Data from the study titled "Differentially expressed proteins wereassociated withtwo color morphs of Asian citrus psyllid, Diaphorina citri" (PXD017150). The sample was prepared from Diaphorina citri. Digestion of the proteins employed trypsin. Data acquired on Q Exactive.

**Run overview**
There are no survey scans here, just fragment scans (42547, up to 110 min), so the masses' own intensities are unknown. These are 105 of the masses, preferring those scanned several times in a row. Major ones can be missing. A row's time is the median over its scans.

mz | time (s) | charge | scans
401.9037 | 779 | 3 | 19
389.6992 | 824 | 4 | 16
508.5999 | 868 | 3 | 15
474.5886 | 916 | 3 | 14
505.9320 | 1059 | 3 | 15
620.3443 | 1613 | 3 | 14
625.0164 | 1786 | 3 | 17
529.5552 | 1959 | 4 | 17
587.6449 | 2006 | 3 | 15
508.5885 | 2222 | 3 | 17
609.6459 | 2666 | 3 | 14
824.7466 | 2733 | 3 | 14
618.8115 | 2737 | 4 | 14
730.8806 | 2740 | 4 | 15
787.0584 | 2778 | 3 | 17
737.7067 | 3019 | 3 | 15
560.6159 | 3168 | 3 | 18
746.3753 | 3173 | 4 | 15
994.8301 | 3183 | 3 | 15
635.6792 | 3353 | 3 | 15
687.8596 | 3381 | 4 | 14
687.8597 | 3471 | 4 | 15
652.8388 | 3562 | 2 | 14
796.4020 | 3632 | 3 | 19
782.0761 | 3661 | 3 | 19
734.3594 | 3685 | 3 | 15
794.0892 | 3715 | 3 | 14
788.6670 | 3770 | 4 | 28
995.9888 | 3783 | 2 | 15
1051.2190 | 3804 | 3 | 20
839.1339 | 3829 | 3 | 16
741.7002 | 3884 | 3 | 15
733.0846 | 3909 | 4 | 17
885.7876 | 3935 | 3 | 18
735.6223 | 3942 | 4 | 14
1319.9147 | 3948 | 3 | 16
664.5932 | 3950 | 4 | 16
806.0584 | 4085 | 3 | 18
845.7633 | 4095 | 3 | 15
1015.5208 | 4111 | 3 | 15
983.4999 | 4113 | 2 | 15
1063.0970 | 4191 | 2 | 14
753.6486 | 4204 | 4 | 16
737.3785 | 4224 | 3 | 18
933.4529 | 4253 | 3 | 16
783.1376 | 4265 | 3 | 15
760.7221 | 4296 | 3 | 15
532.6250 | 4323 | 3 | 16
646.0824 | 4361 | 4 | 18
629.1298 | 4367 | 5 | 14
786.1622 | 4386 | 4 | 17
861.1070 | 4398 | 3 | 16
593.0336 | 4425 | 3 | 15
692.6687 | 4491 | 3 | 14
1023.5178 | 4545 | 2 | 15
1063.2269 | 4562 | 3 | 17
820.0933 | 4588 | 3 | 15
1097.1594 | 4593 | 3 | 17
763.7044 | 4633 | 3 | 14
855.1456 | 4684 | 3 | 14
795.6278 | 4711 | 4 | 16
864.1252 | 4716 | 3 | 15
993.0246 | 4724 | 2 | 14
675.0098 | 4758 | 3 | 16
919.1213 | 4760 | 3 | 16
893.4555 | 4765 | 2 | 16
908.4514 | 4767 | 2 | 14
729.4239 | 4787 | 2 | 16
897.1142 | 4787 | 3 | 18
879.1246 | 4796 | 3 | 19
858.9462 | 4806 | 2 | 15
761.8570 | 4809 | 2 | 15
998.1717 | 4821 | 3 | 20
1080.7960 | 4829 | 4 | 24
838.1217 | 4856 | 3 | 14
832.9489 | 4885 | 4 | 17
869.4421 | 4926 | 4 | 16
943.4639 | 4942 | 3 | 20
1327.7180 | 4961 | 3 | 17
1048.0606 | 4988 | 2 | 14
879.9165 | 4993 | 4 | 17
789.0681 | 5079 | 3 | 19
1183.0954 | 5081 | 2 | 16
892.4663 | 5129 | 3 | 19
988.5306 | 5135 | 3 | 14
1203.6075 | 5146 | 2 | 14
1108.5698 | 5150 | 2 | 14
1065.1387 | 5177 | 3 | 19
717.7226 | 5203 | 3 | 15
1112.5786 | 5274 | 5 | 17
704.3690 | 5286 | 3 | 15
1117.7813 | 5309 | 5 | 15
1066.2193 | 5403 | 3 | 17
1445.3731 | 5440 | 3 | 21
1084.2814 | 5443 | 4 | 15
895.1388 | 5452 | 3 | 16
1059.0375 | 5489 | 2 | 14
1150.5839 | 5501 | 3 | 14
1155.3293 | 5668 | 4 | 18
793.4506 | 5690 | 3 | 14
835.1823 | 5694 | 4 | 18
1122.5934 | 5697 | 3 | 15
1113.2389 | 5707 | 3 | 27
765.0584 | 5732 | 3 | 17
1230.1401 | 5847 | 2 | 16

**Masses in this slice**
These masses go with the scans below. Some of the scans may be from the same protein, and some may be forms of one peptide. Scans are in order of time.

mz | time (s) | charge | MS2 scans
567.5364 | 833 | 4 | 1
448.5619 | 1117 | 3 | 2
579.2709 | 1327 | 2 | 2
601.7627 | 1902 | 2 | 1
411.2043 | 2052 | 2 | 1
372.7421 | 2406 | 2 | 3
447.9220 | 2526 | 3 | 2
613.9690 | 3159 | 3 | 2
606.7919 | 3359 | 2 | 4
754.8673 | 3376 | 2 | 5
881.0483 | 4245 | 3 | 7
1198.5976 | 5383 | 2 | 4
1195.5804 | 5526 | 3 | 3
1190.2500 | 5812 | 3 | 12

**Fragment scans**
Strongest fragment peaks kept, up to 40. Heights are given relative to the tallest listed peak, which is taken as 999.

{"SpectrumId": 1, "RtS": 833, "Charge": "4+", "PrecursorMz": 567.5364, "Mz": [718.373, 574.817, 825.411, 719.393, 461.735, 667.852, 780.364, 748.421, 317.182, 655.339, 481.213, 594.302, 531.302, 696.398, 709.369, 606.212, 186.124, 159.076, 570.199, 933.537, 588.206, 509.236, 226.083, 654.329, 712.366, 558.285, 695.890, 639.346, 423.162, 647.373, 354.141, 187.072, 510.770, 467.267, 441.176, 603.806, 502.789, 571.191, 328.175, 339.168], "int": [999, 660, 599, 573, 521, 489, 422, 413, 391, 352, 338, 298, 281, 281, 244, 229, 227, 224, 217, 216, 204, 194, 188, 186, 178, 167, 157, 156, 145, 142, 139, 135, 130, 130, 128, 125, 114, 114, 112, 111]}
Fragment assignments: nothing assigned
Call: no reliable match

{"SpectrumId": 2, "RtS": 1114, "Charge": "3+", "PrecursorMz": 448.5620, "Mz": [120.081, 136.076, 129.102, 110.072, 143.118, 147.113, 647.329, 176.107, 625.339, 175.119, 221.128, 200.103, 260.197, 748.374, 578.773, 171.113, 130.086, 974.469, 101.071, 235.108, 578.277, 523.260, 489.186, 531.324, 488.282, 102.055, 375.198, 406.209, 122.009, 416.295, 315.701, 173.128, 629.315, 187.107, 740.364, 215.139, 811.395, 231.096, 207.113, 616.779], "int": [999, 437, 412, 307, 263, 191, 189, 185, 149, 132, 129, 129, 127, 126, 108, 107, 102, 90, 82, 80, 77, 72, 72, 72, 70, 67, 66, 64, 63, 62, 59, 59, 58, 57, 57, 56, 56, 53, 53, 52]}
Fragment assignments:
  101.071 Q immonium
  102.055 E immonium
  110.072 H immonium
  136.076 Y immonium
  143.118 a2
  171.113 b2
  175.119 y1
  375.198 y3
  406.209 y7²⁺
  488.282 y4
  523.260 y9²⁺
  578.277 y10-H2O²⁺
  578.773 y10-NH3²⁺
  625.339 y5
  740.364 y6
  811.395 y7
  974.469 y8
Call: VAQAYADHLAER
P(correct): 0.99

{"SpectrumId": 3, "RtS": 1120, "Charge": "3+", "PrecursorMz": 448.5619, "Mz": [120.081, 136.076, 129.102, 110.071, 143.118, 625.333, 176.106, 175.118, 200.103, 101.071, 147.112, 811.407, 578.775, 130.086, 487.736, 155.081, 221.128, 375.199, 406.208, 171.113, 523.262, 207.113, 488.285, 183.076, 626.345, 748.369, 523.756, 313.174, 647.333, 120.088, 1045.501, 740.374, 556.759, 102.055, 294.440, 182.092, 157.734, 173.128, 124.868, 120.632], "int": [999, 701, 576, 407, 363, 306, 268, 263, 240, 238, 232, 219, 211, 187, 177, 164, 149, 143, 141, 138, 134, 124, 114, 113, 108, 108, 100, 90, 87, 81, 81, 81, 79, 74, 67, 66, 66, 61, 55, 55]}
The same precursor as scan 2 and at about the same time. The peaks in common include that scan's y1, y3, y4, y5, y6, y7, y7²⁺ and y9²⁺.
Fragment assignments:
  101.071 Q immonium
  102.055 E immonium
  110.071 H immonium
  136.076 Y immonium
  143.118 a2
  171.113 b2
  175.118 y1
  200.103 int(AQ)
  313.174 y5²⁺
  375.199 y3
  406.208 y7²⁺
  487.736 y8²⁺
  488.285 y4
  523.262 y9²⁺
  578.775 y10-NH3²⁺
  625.333 y5
  740.374 y6
  811.407 y7
  1045.501 y9
Call: VAQAYADHLAER
P(correct): 0.99

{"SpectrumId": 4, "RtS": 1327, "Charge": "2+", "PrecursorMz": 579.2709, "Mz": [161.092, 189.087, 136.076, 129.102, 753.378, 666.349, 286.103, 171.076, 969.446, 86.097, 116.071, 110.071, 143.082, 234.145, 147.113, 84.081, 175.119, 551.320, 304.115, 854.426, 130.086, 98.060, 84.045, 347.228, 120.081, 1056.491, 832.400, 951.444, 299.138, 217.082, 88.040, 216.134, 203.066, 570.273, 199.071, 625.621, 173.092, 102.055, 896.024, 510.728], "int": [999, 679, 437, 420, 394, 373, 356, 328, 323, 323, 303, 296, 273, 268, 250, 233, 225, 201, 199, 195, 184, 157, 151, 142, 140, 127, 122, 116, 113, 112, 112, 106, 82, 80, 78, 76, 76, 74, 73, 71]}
Fragment assignments: nothing assigned
Call: none found

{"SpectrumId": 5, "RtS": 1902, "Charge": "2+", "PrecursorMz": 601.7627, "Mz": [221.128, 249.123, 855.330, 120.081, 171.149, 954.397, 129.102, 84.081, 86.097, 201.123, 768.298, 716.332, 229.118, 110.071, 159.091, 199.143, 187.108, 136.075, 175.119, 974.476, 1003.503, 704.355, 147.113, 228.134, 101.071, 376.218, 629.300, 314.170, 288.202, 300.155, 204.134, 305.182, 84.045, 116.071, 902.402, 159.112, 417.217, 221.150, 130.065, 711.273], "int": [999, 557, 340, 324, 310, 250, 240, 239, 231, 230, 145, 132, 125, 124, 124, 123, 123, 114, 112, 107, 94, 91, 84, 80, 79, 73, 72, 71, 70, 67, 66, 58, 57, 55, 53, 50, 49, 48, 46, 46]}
Fragment assignments:
  84.081 K-NH3 immonium
  120.081 F immonium
  129.102 y1-H2O
  147.113 y1
  159.112 int(VS-CO)
  187.108 int(VS)
  201.123 y2-NH3
  221.128 a2
  249.123 b2
  305.182 y3
  376.218 y4
  417.217 b4-H2O
  711.273 y7
  768.298 y8
  855.330 y9
  954.397 y10
Call: TFVSGAC[Methylthio]DASAK
P(correct): 0.99

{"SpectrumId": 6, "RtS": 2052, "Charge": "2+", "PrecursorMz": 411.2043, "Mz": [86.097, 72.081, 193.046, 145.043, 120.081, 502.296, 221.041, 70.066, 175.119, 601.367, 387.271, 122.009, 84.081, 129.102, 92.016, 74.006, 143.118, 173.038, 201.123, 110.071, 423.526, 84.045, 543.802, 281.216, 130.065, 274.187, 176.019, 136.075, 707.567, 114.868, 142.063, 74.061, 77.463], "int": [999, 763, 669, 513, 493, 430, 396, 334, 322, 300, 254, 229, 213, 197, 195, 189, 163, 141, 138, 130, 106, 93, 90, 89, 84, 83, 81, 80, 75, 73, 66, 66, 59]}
Fragment assignments:
  72.081 V immonium
  86.097 L/I immonium
  122.009 a1
  175.119 y1
  193.046 a2
  221.041 b2
  274.187 y2
  387.271 y3
  502.296 y4
  601.367 y5
Call: C[Methylthio]AVDLVR
P(correct): 0.99

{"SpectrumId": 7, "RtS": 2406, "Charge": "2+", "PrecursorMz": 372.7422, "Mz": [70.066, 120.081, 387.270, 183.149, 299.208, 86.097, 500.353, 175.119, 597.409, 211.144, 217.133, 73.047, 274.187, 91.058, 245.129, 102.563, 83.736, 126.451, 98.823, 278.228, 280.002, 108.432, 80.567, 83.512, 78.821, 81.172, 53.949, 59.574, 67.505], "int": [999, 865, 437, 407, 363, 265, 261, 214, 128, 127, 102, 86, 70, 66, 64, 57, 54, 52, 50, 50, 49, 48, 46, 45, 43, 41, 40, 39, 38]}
Fragment assignments: nothing assigned
Call: no confident match

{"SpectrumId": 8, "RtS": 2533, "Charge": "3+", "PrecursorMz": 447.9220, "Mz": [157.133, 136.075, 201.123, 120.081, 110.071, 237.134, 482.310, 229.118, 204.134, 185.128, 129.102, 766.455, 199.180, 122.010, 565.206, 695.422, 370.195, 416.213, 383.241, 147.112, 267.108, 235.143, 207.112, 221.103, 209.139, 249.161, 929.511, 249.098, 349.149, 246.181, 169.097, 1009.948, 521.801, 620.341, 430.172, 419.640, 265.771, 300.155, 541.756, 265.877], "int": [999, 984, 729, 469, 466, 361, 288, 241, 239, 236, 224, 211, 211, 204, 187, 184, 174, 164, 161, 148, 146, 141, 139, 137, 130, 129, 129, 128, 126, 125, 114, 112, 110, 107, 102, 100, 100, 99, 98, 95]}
Fragment assignments:
  110.071 H immonium
  129.102 y1-H2O
  136.075 Y immonium
  147.112 y1
  157.133 a2
  185.128 b2
  201.123 int(LD-CO)
  209.139 int(VH-CO)
  229.118 int(LD)
  237.134 int(VH)
  246.181 y2
  300.155 b3
  349.149 int(YAN)
  383.241 y3
  482.310 y4
  521.801 y9²⁺
  695.422 y6
  766.455 y7
  929.511 y8
Call: ALDLYANVVHVK
P(correct): 0.99

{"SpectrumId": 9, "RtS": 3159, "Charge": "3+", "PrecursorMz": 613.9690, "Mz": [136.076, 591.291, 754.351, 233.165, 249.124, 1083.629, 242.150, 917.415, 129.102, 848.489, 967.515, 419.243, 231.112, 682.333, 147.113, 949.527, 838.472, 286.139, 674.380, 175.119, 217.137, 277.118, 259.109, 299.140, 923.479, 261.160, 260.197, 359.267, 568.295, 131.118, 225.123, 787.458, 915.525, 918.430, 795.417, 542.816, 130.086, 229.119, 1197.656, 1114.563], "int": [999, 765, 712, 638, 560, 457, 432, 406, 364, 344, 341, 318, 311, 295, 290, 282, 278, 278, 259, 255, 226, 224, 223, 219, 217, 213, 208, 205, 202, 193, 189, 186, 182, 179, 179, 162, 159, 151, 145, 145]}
Fragment assignments:
  136.076 Y immonium
  175.119 y1
  217.137 a2
  419.243 y3
  568.295 b5
  591.291 y5
  682.333 b6
  754.351 y6
  795.417 b7
  917.415 y7
  923.479 b8
Call: MLSHVNLQYYGDMIR
P(correct): 0.99

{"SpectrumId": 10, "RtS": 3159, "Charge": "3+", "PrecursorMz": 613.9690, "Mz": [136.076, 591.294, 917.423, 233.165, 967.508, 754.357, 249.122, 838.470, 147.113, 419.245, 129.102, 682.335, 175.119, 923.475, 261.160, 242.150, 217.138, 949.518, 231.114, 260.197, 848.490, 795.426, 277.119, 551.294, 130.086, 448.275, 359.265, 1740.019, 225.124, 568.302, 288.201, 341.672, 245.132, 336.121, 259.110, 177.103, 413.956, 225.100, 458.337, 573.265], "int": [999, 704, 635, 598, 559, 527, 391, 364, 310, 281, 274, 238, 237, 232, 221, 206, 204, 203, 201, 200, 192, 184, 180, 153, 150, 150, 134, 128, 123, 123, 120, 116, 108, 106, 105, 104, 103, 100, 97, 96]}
The same precursor as scan 9 and at about the same time. Shared peaks include that scan's b6, b7, b8, y1, y3, y5, y6 and y7.
Fragment assignments:
  136.076 Y immonium
  175.119 y1
  217.138 a2
  225.100 int(SH)
  242.150 int(LQ)
  245.132 b2
  288.201 y2
  336.121 int(YGD)
  341.672 b6²⁺
  419.245 y3
  591.294 y5
  682.335 b6
  754.357 y6
  795.426 b7
  917.423 y7
  923.475 b8
Call: MLSHVNLQYYGDMIR
P(correct): 0.99

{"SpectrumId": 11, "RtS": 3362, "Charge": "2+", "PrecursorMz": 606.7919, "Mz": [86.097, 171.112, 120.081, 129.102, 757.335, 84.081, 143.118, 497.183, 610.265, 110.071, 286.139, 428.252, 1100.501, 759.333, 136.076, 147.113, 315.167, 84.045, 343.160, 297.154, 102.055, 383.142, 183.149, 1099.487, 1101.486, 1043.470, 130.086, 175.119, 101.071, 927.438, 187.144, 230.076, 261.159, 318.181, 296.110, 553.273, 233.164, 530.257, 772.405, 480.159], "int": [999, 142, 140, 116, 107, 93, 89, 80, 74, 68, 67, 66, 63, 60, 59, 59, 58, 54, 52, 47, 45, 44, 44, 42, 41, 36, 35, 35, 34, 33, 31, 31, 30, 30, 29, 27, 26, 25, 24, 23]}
Fragment assignments:
  84.081 K-NH3 immonium
  86.097 L/I immonium
  120.081 F immonium
  129.102 y1-H2O
  130.086 y1-NH3
  143.118 a2
  147.113 y1
  171.112 b2
  230.076 int(GDG)
  233.164 int(LF-CO)
  261.159 int(LF)
  286.139 b3
  296.110 y2
  315.167 a4
  318.181 int(GLF)
  343.160 b4
  383.142 y3
  480.159 y4-NH3
  497.183 y4
  610.265 y5
  757.335 y6
  927.438 y8
  1099.487 y10
Call: LGDGLFLNSC[Methylthio]K
P(correct): 0.99

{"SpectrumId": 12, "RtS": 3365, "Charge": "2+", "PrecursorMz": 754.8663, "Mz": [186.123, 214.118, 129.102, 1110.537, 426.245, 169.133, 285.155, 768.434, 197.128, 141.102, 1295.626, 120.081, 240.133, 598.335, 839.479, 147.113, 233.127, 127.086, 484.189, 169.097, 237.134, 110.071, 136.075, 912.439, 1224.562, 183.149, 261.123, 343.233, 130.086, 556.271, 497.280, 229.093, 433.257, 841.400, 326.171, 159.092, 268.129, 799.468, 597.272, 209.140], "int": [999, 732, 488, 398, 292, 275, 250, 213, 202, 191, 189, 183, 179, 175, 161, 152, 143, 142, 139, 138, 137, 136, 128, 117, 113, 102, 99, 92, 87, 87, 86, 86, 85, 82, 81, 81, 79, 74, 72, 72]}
Fragment assignments:
  129.102 y1-H2O
  130.086 y1-NH3
  147.113 y1
  186.123 a2
  214.118 b2
  268.129 b3-NH3
  285.155 b3
  484.189 y4
  597.272 y5
  841.400 y7
  912.439 y8
  1110.537 y10
  1224.562 y11
  1295.626 y12
Call: NVANPTAMLLC[Methylthio]STK
P(correct): 0.99

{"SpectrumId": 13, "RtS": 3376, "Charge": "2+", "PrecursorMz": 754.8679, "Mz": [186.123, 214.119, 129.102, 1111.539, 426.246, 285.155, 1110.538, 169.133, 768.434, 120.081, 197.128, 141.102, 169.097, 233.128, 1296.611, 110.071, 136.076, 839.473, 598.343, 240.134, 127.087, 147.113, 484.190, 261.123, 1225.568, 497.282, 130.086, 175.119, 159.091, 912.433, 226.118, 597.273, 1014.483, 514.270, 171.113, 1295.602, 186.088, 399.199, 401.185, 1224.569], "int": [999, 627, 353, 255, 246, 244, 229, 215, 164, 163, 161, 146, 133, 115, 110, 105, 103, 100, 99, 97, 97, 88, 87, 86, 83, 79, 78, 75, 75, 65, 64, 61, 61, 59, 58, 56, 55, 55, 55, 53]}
The same precursor as scan 12 and at about the same time. Shared peaks include that scan's b3, y1, y4, y5, y8, y10, y11 and y12.
Fragment assignments:
  129.102 y1-H2O
  130.086 y1-NH3
  147.113 y1
  171.113 int(VA)
  186.088 int(AN)
  186.123 a2
  214.119 b2
  285.155 b3
  399.199 b4
  401.185 int(PTAM)
  484.190 y4
  514.270 int(PTAML)
  597.273 y5
  912.433 y8
  1110.538 y10
  1111.539 y10 13C
  1224.569 y11
  1295.602 y12
Call: NVANPTAMLLC[Methylthio]STK
P(correct): 0.99

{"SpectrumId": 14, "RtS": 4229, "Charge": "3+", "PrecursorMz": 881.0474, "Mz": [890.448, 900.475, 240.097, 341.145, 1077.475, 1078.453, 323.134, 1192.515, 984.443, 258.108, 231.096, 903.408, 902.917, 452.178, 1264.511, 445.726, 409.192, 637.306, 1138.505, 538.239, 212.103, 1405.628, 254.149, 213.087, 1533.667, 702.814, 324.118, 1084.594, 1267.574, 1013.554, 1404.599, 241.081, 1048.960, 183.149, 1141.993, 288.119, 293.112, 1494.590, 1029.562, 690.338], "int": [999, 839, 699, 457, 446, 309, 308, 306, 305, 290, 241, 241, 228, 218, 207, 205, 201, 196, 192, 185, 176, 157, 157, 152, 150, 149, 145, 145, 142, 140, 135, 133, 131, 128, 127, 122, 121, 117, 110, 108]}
Fragment assignments:
  213.087 int(TE-H2O)
  231.096 int(TE)
  240.097 b2-H2O
  241.081 b2-NH3
  254.149 int(VPG)
  258.108 b2
  288.119 int(TEG)
  293.112 int(EY)
  341.145 b3-H2O
  409.192 y3
  445.726 y8²⁺
  538.239 y4
  637.306 y5
  702.814 y12²⁺
  890.448 y8
  902.917 y16²⁺
  984.443 y17²⁺
  1048.960 y18²⁺
  1077.475 y19²⁺
  1138.505 y10
  1141.993 y20²⁺
  1192.515 y21²⁺
  1267.574 y11
  1404.599 y12
  1533.667 y13
Call: EQTEGEYSALEHEC[Methylthio]VPGVVEC[Methylthio]LK
P(correct): 0.99

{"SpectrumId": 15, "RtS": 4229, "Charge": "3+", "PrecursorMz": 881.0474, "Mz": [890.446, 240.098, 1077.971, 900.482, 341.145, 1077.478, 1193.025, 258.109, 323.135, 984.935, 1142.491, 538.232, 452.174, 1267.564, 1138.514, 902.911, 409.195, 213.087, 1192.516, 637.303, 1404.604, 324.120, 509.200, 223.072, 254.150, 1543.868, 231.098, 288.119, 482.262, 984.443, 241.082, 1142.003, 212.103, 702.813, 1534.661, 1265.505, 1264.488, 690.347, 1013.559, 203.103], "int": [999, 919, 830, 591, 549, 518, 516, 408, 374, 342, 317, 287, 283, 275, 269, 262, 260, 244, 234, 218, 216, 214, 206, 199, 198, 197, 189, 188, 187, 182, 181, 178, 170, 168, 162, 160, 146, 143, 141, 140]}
The same precursor as scan 14 and at about the same time. Recurring here: scan 14's y11, y12, y12²⁺, y16²⁺, y17²⁺, y19²⁺, y20²⁺ and y21²⁺.
Fragment assignments:
  203.103 int(TE-CO)
  213.087 int(TE-H2O)
  231.098 int(TE)
  240.098 b2-H2O
  241.082 b2-NH3
  254.150 int(VPG)
  258.109 b2
  288.119 int(TEG)
  341.145 b3-H2O
  409.195 y3
  482.262 int(PGVVE)
  538.232 y4
  637.303 y5
  702.813 y12²⁺
  890.446 y8
  902.911 y16²⁺
  984.443 y17²⁺
  1077.478 y19²⁺
  1077.971 y19²⁺ 13C
  1138.514 y10
  1142.003 y20²⁺
  1192.516 y21²⁺
  1193.025 y21²⁺ 13C
  1267.564 y11
  1404.604 y12
Call: EQTEGEYSALEHEC[Methylthio]VPGVVEC[Methylthio]LK
P(correct): 0.99

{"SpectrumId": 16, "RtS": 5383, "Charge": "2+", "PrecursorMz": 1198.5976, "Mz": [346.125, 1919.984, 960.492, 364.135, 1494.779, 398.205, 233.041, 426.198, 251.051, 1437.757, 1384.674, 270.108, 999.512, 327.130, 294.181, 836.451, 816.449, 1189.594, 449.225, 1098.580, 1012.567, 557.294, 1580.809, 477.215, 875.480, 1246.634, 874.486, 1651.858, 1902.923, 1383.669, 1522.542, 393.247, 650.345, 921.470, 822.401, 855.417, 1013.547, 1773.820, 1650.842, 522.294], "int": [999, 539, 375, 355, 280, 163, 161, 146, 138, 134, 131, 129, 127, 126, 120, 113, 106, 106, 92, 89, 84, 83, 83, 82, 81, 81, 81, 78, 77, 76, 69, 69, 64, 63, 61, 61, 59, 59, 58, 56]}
Fragment assignments:
  233.041 b2-H2O
  251.051 b2
  270.108 int(PGD)
  294.181 y2
  327.130 int(PGDG)
  346.125 b3-H2O
  364.135 b3
  393.247 y3
  426.198 int(PGDGV)
  449.225 a4
  477.215 b4
  522.294 y4
  650.345 y5
  836.451 y7
  960.492 y18²⁺
  999.512 y8
  1098.580 y9
  1189.594 precursor-H2O²⁺
  1437.757 y12
  1494.779 y13
  1650.842 y15
  1651.858 y15 13C
  1902.923 y18-NH3
  1919.984 y18
Call: C[Methylthio]TLIPGDGVGPELVYSVQEVFK
P(correct): 0.99

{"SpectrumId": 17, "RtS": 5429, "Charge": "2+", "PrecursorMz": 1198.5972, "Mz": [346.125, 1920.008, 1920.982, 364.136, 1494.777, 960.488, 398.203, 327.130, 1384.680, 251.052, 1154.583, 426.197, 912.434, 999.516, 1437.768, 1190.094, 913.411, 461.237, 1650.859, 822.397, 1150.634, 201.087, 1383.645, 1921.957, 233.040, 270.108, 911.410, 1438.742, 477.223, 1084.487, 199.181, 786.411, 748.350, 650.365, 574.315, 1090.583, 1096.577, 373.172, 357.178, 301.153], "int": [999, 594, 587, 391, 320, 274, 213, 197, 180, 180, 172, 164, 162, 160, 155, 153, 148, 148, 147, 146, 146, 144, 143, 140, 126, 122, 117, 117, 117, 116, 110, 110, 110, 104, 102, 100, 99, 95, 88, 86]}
The same precursor as scan 16. Shared peaks include scan 16's b3, b4, y8, y12, y13, y15, y18 and y18²⁺.
Fragment assignments:
  233.040 b2-H2O
  251.052 b2
  270.108 int(PGD)
  327.130 int(PGDG)
  346.125 b3-H2O
  357.178 int(VQE)
  364.136 b3
  426.197 int(PGDGV)
  477.223 b4
  960.488 y18²⁺
  999.516 y8
  1190.094 precursor-NH3²⁺
  1437.768 y12
  1494.777 y13
  1650.859 y15
  1920.008 y18
Call: C[Methylthio]TLIPGDGVGPELVYSVQEVFK
P(correct): 0.90

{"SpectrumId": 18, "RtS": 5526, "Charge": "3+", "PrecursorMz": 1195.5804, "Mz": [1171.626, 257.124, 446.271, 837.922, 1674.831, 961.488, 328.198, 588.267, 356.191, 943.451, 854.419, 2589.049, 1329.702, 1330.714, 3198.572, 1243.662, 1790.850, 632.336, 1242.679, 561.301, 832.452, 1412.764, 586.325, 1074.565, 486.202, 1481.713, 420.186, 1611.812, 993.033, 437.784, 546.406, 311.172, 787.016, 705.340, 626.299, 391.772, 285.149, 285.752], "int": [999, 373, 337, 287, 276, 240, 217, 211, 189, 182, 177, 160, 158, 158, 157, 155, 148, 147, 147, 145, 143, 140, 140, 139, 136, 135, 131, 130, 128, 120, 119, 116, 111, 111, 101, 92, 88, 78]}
Fragment assignments:
  257.124 b3
  311.172 int(NVP)
  328.198 a4
  356.191 b4
  446.271 y4
  561.301 y5
  586.325 y11²⁺
  588.267 int(PVDFE)
  626.299 int(PFFFS)
  632.336 y6
  832.452 y8
  837.922 y16²⁺
  943.451 b9
  961.488 y9
  1074.565 y10
  1171.626 y11
  1242.679 y12
  1329.702 y13
  1330.714 y13 13C
  1481.713 b13
  1674.831 y16
Call: AANVPVDFEPFFFSEVNPTM[Oxidation]SAPLETVADSIAR
P(correct): 0.90

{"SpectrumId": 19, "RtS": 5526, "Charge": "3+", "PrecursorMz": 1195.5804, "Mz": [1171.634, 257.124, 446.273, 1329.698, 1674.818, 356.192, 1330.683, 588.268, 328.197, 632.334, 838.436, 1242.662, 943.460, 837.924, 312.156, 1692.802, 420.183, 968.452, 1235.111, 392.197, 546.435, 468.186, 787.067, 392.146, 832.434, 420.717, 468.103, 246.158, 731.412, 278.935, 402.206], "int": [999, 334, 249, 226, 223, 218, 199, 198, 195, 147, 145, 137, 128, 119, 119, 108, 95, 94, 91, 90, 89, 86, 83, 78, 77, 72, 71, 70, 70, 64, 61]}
Same precursor as scan 18 and at about the same time. The peaks in common include scan 18's b9, y4, y6, y11, y12, y13, y16 and y16²⁺.
Fragment assignments:
  246.158 y2
  257.124 b3
  312.156 int(PVD)
  328.197 a4
  356.192 b4
  392.146 int(DFE)
  392.197 int(PFF)
  446.273 y4
  588.268 int(PVDFE)
  632.334 y6
  731.412 y7
  837.924 y16²⁺
  943.460 b9
  1171.634 y11
  1242.662 y12
  1329.698 y13
  1674.818 y16
Call: AANVPVDFEPFFFSEVNPTM[Oxidation]SAPLETVADSIAR
P(correct): 0.90

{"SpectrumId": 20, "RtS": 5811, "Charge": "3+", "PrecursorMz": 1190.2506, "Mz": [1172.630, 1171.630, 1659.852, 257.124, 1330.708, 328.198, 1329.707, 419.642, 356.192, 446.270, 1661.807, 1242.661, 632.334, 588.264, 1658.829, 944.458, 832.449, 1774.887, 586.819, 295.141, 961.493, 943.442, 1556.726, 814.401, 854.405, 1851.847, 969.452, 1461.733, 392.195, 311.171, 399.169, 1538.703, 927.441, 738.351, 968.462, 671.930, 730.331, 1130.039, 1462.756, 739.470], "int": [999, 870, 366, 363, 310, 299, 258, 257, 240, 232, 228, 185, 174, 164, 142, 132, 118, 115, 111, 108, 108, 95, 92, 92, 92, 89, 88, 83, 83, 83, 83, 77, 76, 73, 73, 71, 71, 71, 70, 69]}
Compared with scan 18, this peptide measures about 15.99 Da lighter. Recurring here: that scan's b9, y4, y6, y8, y9, y11, y12 and y13. Moved by the same mass: scan 18's y16 to 1658.829.
Fragment assignments:
  257.124 b3
  295.141 int(FF)
  311.171 int(NVP)
  328.198 a4
  356.192 b4
  392.195 int(PFF)
  446.270 y4
  588.264 int(PVDFE)
  632.334 y6
  814.401 b8
  832.449 y8
  943.442 b9
  944.458 y9-NH3
  961.493 y9
  1171.630 y11
  1172.630 y11 13C
  1242.661 y12
  1329.707 y13
  1330.708 y13 13C
  1658.829 y16
Call: AANVPVDFEPFFFSEVNPTMSAPLETVADSIAR
P(correct): 0.90

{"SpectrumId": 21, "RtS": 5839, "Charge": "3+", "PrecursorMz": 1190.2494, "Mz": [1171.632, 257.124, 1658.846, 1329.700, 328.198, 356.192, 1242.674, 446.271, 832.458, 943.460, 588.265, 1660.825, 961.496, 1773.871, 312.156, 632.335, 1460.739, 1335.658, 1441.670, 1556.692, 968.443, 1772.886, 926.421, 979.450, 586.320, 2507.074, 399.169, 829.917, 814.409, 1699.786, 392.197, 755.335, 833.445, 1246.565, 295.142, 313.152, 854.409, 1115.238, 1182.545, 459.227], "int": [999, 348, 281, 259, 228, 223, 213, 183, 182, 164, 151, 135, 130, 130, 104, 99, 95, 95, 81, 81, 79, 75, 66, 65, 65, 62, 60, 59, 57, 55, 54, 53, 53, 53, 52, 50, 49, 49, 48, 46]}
Same precursor as scan 20 and at about the same time. Shared peaks include that scan's y4, y6, y8, y9, y11, y12, y13 and y16.
Fragment assignments:
  257.124 b3
  295.142 int(FF)
  312.156 int(PVD)
  313.152 int(NPT)
  328.198 a4
  356.192 b4
  392.197 int(PFF)
  446.271 y4
  459.227 int(PVDF)
  586.320 y11²⁺
  588.265 int(PVDFE)
  632.335 y6
  755.335 int(PFFFSE)
  814.409 b8
  829.917 y16²⁺
  832.458 y8
  926.421 b9-NH3
  943.460 b9
  961.496 y9
  1171.632 y11
  1242.674 y12
  1329.700 y13
  1460.739 y14
  1658.846 y16
  1772.886 y17
Call: AANVPVDFEPFFFSEVNPTMSAPLETVADSIAR
P(correct): 0.90

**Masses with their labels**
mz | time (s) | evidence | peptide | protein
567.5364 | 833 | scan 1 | unknown | -
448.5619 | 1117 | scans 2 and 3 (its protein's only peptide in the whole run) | VAQAYADHLAER | Mucin-5AC-like isoform X2 (A0A3Q0JGF8) (rests on one peptide)
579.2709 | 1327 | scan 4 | unknown | -
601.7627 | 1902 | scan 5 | TFVSGAC[Methylthio]DASAK | Guanine nucleotide-binding protein G(I)/G(S)/G(T) subunit beta-1 isoform X1 (A0A1S3DCE7)
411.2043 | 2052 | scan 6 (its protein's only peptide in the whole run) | C[Methylthio]AVDLVR | Papilin-like (A0A3Q0ILY6) (rests on one peptide)
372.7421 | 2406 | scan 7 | unknown | -
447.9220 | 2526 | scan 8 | ALDLYANVVHVK | Isocitrate dehydrogenase [NAD] subunit, mitochondrial (A0A1S3DA33)
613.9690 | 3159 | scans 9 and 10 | MLSHVNLQYYGDMIR | Isocitrate dehydrogenase [NAD] subunit, mitochondrial (A0A1S3DA33)
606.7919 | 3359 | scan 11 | LGDGLFLNSC[Methylthio]K | Isocitrate dehydrogenase [NAD] subunit, mitochondrial (A0A1S3DA33)
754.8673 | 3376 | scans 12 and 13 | NVANPTAMLLC[Methylthio]STK | Isocitrate dehydrogenase [NAD] subunit, mitochondrial (A0A1S3DA33)
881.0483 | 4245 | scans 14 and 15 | EQTEGEYSALEHEC[Methylthio]VPGVVEC[Methylthio]LK | Isocitrate dehydrogenase [NAD] subunit, mitochondrial (A0A1S3DA33)
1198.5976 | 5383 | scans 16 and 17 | C[Methylthio]TLIPGDGVGPELVYSVQEVFK | Isocitrate dehydrogenase [NAD] subunit, mitochondrial (A0A1S3DA33)
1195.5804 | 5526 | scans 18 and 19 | AANVPVDFEPFFFSEVNPTM[Oxidation]SAPLETVADSIAR | Isocitrate dehydrogenase [NAD] subunit, mitochondrial (A0A1S3DA33)
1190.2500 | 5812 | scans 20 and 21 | AANVPVDFEPFFFSEVNPTMSAPLETVADSIAR | Isocitrate dehydrogenase [NAD] subunit, mitochondrial (A0A1S3DA33)

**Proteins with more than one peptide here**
- Scans 8, 9, 10, 11, 12, 13, 14, 15, 16, 17, 18, 19, 20 and 21: 7 peptides of Isocitrate dehydrogenase [NAD] subunit, mitochondrial (LOC103514456, A0A1S3DA33). These scans cover residues 46-100, 130-141, 160-182, 219-229 and 313-341 of its 386 residues.